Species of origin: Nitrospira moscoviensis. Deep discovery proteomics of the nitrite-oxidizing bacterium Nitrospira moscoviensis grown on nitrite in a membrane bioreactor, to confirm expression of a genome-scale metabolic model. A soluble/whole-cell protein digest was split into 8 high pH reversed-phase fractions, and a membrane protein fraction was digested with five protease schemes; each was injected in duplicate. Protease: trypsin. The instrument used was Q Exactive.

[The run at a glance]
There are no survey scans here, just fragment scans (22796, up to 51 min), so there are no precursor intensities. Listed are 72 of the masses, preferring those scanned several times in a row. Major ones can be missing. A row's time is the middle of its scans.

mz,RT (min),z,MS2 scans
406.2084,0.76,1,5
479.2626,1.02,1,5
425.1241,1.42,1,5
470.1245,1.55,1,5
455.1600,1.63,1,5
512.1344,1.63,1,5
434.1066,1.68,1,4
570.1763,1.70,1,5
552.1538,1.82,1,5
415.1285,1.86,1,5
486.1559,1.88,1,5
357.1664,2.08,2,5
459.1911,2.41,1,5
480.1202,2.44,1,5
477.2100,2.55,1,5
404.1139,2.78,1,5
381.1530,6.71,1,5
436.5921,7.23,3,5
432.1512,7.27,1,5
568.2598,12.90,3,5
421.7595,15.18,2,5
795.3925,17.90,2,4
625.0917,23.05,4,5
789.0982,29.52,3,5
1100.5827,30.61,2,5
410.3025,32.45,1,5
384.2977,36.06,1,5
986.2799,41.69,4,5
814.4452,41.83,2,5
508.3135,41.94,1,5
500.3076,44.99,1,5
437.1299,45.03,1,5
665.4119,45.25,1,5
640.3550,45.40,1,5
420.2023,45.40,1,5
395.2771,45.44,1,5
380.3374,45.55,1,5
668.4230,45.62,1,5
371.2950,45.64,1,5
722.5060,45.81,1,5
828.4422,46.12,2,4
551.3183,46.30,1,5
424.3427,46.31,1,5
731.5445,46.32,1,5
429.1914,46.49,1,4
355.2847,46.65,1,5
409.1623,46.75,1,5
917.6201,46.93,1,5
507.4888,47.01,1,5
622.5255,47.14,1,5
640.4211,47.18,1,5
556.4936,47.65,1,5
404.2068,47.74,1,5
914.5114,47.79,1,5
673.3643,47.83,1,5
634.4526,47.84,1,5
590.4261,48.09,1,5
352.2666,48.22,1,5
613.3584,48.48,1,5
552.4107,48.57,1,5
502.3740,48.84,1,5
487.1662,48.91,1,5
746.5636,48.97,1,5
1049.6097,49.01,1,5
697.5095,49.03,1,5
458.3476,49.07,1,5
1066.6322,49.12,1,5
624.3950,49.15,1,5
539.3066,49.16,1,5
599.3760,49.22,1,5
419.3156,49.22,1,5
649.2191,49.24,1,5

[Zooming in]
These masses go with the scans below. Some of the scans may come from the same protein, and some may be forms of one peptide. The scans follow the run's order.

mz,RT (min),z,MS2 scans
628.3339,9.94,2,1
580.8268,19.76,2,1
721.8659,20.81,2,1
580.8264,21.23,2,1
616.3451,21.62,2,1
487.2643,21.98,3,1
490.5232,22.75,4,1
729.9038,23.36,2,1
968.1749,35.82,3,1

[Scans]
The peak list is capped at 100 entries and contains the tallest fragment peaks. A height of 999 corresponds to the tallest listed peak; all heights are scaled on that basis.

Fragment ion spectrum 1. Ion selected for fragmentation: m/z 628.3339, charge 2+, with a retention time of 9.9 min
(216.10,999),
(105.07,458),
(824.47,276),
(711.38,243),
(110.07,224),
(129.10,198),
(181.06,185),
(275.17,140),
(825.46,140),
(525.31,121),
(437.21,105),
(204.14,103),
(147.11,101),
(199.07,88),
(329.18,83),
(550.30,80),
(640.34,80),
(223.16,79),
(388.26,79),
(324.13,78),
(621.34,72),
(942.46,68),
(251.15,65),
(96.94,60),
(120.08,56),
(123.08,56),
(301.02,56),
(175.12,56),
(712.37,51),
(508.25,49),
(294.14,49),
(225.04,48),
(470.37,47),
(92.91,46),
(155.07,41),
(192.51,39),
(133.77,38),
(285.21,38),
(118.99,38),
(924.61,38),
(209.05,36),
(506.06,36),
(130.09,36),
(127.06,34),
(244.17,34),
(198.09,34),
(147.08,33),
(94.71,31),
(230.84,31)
Peptide candidates: unidentified

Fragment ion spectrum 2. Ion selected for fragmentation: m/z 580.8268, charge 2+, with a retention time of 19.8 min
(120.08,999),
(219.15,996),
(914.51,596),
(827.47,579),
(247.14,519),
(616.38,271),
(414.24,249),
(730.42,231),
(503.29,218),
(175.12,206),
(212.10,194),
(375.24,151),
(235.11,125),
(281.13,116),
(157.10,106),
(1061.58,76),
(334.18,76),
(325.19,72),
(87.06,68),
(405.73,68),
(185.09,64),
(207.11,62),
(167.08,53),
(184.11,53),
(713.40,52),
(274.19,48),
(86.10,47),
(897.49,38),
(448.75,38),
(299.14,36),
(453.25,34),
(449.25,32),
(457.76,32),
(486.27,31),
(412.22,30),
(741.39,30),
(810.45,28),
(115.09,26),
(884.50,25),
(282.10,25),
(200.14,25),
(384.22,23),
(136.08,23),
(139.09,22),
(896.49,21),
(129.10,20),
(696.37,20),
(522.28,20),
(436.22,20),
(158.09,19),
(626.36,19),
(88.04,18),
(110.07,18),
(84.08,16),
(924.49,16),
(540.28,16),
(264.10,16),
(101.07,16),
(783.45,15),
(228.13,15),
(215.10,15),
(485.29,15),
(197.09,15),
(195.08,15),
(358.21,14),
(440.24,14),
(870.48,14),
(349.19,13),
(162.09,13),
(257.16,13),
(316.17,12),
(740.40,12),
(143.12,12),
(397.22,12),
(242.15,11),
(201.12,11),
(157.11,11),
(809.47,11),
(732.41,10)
Peptide candidates:
  VFSPNLQTVR	firm, 99%
Source protein: Large ribosomal subunit protein bL28 (rpmB, A0A0K2GBJ7)
Ions assigned: 175.12 is y1 | 274.19 is y2 | 375.24 is y3 | 503.29 is y4 | 616.38 is y5 | 730.42 is y6 | 827.47 is y7 | 414.24 is y7²⁺ | 914.51 is y8 | 457.76 is y8²⁺ | 1061.58 is y9 | 247.14 is b2 | 334.18 is b3 | 157.11 is y1-H2O | 158.09 is y1-NH3 | 257.16 is y2-NH3 | 358.21 is y3-NH3 | 485.29 is y4-H2O | 486.27 is y4-NH3 | 713.40 is y6-NH3 | 809.47 is y7-H2O | 810.45 is y7-NH3 | 405.73 is y7-NH3²⁺ | 896.49 is y8-H2O | 897.49 is y8-NH3 | 448.75 is y8-H2O²⁺ | 449.25 is y8-NH3²⁺ | 522.28 is y9-H2O²⁺ | 316.17 is b3-H2O | 219.15 is a2 | 157.10 is SP-CO internal | 167.08 is SP-H2O internal | 184.11 is PN-CO internal | 185.09 is SP internal | 200.14 is NL-CO internal | 201.12 is TV internal | 207.11 is FS-CO internal | 212.10 is PN internal | 228.13 is NL internal | 235.11 is FS internal | 242.15 is LQ internal | 281.13 is SPN-H2O internal | 299.14 is SPN internal | 325.19 is PNL internal | 412.22 is SPNL internal | 453.25 is PNLQ internal | 86.10 is imm(L/I) | 87.06 is imm(N) | 101.07 is imm(Q) | 120.08 is imm(F)

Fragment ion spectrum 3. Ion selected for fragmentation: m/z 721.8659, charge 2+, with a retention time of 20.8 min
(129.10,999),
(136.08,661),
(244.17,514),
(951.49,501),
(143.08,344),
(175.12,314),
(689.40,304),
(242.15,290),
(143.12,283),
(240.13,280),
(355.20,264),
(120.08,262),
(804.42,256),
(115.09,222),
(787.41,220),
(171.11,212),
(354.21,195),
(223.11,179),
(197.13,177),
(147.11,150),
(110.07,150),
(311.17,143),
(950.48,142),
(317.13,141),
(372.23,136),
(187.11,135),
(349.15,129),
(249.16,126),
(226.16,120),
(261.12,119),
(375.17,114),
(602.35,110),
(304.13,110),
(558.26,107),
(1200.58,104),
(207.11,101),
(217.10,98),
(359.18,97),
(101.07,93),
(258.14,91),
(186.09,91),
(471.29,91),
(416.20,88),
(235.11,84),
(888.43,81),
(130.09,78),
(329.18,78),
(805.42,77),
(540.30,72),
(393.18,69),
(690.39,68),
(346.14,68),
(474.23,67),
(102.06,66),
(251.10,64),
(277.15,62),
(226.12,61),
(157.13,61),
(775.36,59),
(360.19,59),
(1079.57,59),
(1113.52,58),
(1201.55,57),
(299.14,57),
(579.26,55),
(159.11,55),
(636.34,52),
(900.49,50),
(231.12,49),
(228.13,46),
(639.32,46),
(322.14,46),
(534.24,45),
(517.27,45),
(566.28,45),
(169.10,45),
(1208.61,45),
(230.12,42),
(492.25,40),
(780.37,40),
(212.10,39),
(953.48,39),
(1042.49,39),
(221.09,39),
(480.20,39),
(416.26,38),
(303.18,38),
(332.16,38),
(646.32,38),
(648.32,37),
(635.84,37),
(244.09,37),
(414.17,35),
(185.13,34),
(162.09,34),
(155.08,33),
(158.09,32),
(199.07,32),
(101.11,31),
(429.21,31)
Peptide candidates:
  FSEKFDSSVLQR	good, 90%
Source protein: Argininosuccinate lyase (argH, A0A0K2G7A4)
Ions assigned: 175.12 is y1 | 303.18 is y2 | 416.26 is y3 | 689.40 is y6 | 804.42 is y7 | 951.49 is y8 | 1079.57 is y9 | 540.30 is y9²⁺ | 1208.61 is y10 | 648.32 is y11²⁺ | 235.11 is b2 | 492.25 is b4 | 639.32 is b5 | 158.09 is y1-NH3 | 217.10 is b2-H2O | 346.14 is b3-H2O | 474.23 is b4-H2O | 207.11 is a2 | 101.07 is imm(Q) | 101.11 is imm(K) | 102.06 is imm(E) | 120.08 is imm(F)
Probable co-eluting peptide: AAVSYYGQMVQPK (2+), giving 143.08 is b2 | 147.11 is y1 | 242.15 is b3 | 244.17 is y2 | 329.18 is b4 | 372.23 is y3 | 471.29 is y4 | 787.41 is y7 | 950.48 is y8 | 1200.58 is y10

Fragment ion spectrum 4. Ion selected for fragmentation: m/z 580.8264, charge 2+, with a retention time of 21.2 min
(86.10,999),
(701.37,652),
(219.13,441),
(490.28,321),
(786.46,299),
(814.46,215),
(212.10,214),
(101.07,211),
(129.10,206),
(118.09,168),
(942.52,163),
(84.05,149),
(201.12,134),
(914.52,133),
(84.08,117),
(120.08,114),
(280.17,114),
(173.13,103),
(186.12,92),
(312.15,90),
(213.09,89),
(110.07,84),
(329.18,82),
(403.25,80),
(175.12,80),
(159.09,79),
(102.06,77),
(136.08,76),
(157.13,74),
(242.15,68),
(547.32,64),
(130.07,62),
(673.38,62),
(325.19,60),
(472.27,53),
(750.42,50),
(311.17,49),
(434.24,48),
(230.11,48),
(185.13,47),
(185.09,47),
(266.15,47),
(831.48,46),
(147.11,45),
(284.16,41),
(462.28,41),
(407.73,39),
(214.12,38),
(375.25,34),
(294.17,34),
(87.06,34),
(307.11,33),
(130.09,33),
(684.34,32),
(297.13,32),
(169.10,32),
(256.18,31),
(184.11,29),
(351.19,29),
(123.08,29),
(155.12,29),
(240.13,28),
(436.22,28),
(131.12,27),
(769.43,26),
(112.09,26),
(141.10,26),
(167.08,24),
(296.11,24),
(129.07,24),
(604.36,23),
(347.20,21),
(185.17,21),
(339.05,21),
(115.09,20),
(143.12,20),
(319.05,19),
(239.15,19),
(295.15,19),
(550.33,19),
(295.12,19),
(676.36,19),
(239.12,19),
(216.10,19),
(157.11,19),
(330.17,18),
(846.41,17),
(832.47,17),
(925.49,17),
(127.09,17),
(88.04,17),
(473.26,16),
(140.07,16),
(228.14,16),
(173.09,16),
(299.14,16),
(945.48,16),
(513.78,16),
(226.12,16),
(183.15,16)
Peptide candidates:
  RVFSPNLQTV	firm, 99%
Source protein: Large ribosomal subunit protein bL28 (rpmB, A0A0K2GBJ7)
Ions assigned: 118.09 is y1 | 219.13 is y2 | 347.20 is y3 | 256.18 is b2 | 403.25 is b3 | 490.28 is b4 | 294.17 is b5²⁺ | 701.37 is b6 | 351.19 is b6²⁺ | 814.46 is b7 | 407.73 is b7²⁺ | 942.52 is b8 | 201.12 is y2-H2O | 329.18 is y3-H2O | 330.17 is y3-NH3 | 239.15 is b2-NH3 | 472.27 is b4-H2O | 684.34 is b6-NH3 | 925.49 is b8-NH3 | 513.78 is b9-NH3²⁺ | 375.25 is a3 | 462.28 is a4 | 673.38 is a6 | 786.46 is a7 | 914.52 is a8 | 167.08 is SP-H2O internal | 184.11 is PN-CO internal | 185.09 is SP internal | 212.10 is PN internal | 228.14 is NL internal | 230.11 is QT internal | 242.15 is LQ internal | 299.14 is SPN internal | 325.19 is PNL internal | 84.05 is imm(Q-NH3) | 86.10 is imm(L/I) | 87.06 is imm(N) | 101.07 is imm(Q) | 112.09 is imm(R-NH3) | 120.08 is imm(F)

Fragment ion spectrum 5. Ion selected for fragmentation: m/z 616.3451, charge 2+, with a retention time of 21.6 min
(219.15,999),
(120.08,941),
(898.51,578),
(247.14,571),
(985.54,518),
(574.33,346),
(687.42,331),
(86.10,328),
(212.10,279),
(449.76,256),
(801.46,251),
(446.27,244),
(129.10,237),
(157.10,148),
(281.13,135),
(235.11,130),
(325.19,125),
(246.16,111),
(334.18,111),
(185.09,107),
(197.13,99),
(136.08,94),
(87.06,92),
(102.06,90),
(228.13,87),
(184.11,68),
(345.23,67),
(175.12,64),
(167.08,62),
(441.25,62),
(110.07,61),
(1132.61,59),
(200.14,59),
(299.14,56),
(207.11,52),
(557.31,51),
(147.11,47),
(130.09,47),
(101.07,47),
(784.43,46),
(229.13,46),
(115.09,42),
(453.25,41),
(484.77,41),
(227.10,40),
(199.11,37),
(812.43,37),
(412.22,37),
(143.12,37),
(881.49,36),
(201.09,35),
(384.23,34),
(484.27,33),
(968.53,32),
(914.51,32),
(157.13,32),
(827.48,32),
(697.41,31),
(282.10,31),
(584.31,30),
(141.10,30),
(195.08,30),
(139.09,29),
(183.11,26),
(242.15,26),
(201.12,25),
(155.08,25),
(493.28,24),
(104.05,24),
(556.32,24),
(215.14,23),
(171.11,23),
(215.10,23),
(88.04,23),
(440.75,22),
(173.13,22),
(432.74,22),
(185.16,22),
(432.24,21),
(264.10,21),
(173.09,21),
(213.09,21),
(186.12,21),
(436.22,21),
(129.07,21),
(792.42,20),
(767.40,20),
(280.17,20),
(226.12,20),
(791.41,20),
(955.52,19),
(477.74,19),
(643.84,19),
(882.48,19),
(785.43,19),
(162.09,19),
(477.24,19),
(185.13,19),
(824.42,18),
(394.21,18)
Relative to scan 2, this peptide measures about 71.04 Da heavier. Shared peaks include that scan's b2 and b3. Shifted by that mass: that scan's y1 to 246.16 (y2 here), y2 to 345.23 (y3 here), y3 to 446.27 (y4 here), y4 to 574.33 (y5 here), y5 to 687.42 (y6 here).
Peptide candidates:
  VFSPNLQTVRA	firm, 99%
Source protein: Large ribosomal subunit protein bL28 (rpmB, A0A0K2GBJ7)
Ions assigned: 246.16 is y2 | 345.23 is y3 | 446.27 is y4 | 574.33 is y5 | 687.42 is y6 | 801.46 is y7 | 898.51 is y8 | 449.76 is y8²⁺ | 985.54 is y9 | 493.28 is y9²⁺ | 1132.61 is y10 | 247.14 is b2 | 334.18 is b3 | 556.32 is y5-H2O | 557.31 is y5-NH3 | 784.43 is y7-NH3 | 881.49 is y8-NH3 | 440.75 is y8-H2O²⁺ | 441.25 is y8-NH3²⁺ | 484.27 is y9-H2O²⁺ | 484.77 is y9-NH3²⁺ | 229.13 is b2-H2O | 968.53 is b9-H2O | 219.15 is a2 | 157.10 is SP-CO internal | 167.08 is SP-H2O internal | 173.13 is TV-CO internal | 183.11 is TV-H2O internal | 184.11 is PN-CO internal | 185.09 is SP internal | 200.14 is NL-CO internal | 201.12 is TV internal | 207.11 is FS-CO internal | 212.10 is PN internal | 228.13 is NL internal | 235.11 is FS internal | 242.15 is LQ internal | 281.13 is SPN-H2O internal | 299.14 is SPN internal | 325.19 is PNL internal | 412.22 is SPNL internal | 453.25 is PNLQ internal | 86.10 is imm(L/I) | 87.06 is imm(N) | 101.07 is imm(Q) | 120.08 is imm(F)

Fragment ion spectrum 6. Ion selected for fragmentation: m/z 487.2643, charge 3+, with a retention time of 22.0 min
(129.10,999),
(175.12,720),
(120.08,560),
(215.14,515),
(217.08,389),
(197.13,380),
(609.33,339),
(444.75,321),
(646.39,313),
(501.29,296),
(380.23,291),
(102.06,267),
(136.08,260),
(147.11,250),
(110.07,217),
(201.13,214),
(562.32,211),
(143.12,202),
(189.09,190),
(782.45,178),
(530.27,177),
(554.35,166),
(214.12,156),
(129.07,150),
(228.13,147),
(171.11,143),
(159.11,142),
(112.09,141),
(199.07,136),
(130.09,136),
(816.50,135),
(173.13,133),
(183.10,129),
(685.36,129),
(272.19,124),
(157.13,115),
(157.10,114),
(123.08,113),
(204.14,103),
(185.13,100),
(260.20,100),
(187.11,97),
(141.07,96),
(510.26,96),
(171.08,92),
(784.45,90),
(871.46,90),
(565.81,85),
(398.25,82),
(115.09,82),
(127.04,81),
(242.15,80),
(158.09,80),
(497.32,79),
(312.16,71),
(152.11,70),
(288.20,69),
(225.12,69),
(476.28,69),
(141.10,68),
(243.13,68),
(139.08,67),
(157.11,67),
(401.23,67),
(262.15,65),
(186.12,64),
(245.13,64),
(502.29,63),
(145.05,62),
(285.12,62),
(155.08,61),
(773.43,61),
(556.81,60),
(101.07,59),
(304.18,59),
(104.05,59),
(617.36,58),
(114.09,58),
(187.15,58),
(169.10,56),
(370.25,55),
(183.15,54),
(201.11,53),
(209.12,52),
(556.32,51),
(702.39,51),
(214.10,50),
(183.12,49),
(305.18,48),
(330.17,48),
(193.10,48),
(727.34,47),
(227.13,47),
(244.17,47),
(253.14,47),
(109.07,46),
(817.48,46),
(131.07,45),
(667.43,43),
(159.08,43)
Peptide candidates:
  ELSELSVEELRR	firm, 99%
Source protein: Argininosuccinate lyase (argH, A0A0K2G7A4)
Ions assigned: 175.12 is y1 | 702.39 is y5 | 401.23 is y6²⁺ | 444.75 is y7²⁺ | 501.29 is y8²⁺ | 565.81 is y9²⁺ | 609.33 is y10²⁺ | 243.13 is b2 | 330.17 is b3 | 157.11 is y1-H2O | 158.09 is y1-NH3 | 556.32 is y4-NH3 | 685.36 is y5-NH3 | 871.46 is y7-NH3 | 556.81 is y9-H2O²⁺ | 225.12 is b2-H2O | 312.16 is b3-H2O | 102.06 is a1 | 215.14 is a2 | 112.09 is imm(R-NH3)

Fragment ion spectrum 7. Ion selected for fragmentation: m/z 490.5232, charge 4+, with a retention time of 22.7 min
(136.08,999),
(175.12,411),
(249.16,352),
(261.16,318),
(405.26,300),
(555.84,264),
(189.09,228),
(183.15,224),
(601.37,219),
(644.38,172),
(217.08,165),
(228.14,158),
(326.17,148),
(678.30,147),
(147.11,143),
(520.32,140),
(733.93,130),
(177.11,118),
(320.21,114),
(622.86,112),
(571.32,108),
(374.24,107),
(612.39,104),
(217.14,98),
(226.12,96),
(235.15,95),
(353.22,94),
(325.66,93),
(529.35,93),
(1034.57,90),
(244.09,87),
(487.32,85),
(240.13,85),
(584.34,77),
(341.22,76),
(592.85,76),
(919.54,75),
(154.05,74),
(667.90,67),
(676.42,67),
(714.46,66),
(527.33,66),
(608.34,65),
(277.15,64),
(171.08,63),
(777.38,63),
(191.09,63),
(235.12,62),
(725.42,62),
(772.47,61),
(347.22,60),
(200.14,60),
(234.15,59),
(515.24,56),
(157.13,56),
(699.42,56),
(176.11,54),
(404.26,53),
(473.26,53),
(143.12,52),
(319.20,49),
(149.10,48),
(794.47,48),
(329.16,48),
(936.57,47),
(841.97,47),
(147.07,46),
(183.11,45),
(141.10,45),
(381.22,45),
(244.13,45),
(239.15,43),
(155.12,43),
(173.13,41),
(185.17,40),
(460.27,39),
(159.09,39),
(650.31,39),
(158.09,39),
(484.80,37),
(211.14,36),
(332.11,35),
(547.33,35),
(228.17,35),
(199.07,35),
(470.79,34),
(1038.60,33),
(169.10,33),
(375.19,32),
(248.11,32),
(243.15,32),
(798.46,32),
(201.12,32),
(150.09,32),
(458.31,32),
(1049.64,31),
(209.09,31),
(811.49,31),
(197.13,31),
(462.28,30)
Peptide candidates:
  YLSEDQLAALRKPALDR	firm, 99%
Source protein: Putative Universal stress protein (NITMOv2_3861, A0A0K2GH07)
Ions assigned: 175.12 is y1 | 571.32 is y5 | 699.42 is y6 | 484.80 is y8²⁺ | 520.32 is y9²⁺ | 347.22 is y9³⁺ | 555.84 is y10²⁺ | 612.39 is y11²⁺ | 676.42 is y12²⁺ | 733.93 is y13²⁺ | 798.46 is y14²⁺ | 841.97 is y15²⁺ | 277.15 is b2 | 158.09 is y1-NH3 | 547.33 is y10-NH3²⁺ | 667.90 is y12-NH3²⁺ | 725.42 is y13-NH3²⁺ | 249.16 is a2 | 332.11 is SED internal | 136.08 is imm(Y)

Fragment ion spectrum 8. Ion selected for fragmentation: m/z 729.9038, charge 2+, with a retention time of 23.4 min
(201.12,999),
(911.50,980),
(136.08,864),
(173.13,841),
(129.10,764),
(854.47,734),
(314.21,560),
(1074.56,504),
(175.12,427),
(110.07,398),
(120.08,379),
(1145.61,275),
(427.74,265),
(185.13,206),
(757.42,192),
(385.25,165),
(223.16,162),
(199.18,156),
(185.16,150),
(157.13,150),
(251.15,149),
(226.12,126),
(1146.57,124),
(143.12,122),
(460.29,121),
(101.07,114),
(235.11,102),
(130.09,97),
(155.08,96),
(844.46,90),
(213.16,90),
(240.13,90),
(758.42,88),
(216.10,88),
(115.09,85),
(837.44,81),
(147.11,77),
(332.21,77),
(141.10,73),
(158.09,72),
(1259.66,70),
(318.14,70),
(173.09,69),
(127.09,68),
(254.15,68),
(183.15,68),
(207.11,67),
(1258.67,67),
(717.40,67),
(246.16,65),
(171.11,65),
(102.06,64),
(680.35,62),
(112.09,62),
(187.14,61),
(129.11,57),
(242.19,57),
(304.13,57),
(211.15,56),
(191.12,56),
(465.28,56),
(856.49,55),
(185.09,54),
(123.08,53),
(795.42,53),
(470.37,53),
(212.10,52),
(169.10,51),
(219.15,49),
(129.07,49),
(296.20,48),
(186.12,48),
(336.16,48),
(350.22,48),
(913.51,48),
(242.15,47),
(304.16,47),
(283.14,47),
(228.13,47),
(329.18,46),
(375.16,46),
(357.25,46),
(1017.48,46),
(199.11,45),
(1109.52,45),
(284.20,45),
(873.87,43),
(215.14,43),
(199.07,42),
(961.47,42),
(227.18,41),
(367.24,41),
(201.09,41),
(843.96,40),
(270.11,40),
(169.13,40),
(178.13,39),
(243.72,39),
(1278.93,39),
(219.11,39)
Peptide candidates:
  TVLAYGPPAETIAR	firm, 99%
Source protein: Putative Universal stress protein (NITMOv2_3861, A0A0K2GH07)
Ions assigned: 175.12 is y1 | 246.16 is y2 | 460.29 is y4 | 757.42 is y7 | 854.47 is y8 | 427.74 is y8²⁺ | 911.50 is y9 | 1074.56 is y10 | 1145.61 is y11 | 1258.67 is y12 | 201.12 is b2 | 314.21 is b3 | 385.25 is b4 | 158.09 is y1-NH3 | 837.44 is y8-NH3 | 296.20 is b3-H2O | 367.24 is b4-H2O | 173.13 is a2 | 357.25 is a4 | 127.09 is GP-CO internal | 141.10 is PA-CO internal | 155.08 is GP internal | 157.13 is LA-CO internal | 169.10 is PA internal | 173.09 is AE-CO internal | 185.13 is LA internal | 185.16 is VL-CO internal | 187.14 is TI-CO internal | 201.09 is AE internal | 207.11 is AY-CO internal | 213.16 is VL internal | 215.14 is TI internal | 235.11 is AY internal | 284.20 is VLA internal | 318.14 is YGP internal | 102.06 is imm(E) | 112.09 is imm(R-NH3) | 136.08 is imm(Y)

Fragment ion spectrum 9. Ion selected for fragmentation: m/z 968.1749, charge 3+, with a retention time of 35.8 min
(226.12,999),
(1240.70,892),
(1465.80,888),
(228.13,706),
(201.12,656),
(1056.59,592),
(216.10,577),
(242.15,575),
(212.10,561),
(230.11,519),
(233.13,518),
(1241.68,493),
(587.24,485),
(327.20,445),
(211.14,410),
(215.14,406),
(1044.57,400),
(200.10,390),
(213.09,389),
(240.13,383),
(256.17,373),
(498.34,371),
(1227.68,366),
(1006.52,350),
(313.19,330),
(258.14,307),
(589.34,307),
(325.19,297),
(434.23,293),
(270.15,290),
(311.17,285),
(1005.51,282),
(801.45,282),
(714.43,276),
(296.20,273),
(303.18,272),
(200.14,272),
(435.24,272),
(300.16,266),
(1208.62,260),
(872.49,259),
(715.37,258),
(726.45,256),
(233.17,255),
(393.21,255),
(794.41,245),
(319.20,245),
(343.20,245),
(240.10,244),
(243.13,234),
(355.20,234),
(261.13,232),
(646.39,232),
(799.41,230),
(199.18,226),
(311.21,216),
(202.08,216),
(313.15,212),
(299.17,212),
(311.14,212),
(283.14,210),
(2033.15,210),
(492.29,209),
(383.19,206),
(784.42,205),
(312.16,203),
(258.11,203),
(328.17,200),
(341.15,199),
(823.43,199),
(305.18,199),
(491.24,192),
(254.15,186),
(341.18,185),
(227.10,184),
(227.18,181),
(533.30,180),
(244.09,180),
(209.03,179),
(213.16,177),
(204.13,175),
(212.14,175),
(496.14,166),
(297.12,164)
Peptide candidates: unidentified

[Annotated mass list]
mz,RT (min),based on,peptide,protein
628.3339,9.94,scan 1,unassigned,-
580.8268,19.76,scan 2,VFSPNLQTVR,rpmB
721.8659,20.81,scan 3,FSEKFDSSVLQR,argH
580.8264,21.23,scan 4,RVFSPNLQTV,rpmB
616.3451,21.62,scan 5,VFSPNLQTVRA,rpmB
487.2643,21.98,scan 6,ELSELSVEELRR,argH
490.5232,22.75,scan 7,YLSEDQLAALRKPALDR,Putative Universal stress protein (A0A0K2GH07)
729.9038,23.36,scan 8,TVLAYGPPAETIAR,Putative Universal stress protein (A0A0K2GH07)
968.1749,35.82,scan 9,unassigned,-

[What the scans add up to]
- Scans 2, 4 and 5: 3 peptides of Large ribosomal subunit protein bL28 (rpmB, A0A0K2GBJ7). These scans cover residues 27-38 of its 63 residues.
- Scans 3 and 6: 2 peptides of Argininosuccinate lyase (argH, A0A0K2G7A4). These scans cover residues 413-436 of its 469 residues.
- Scans 7 and 8: 2 peptides of Putative Universal stress protein (NITMOv2_3861, A0A0K2GH07). These scans cover residues 92-105 and 203-219 of its 299 residues.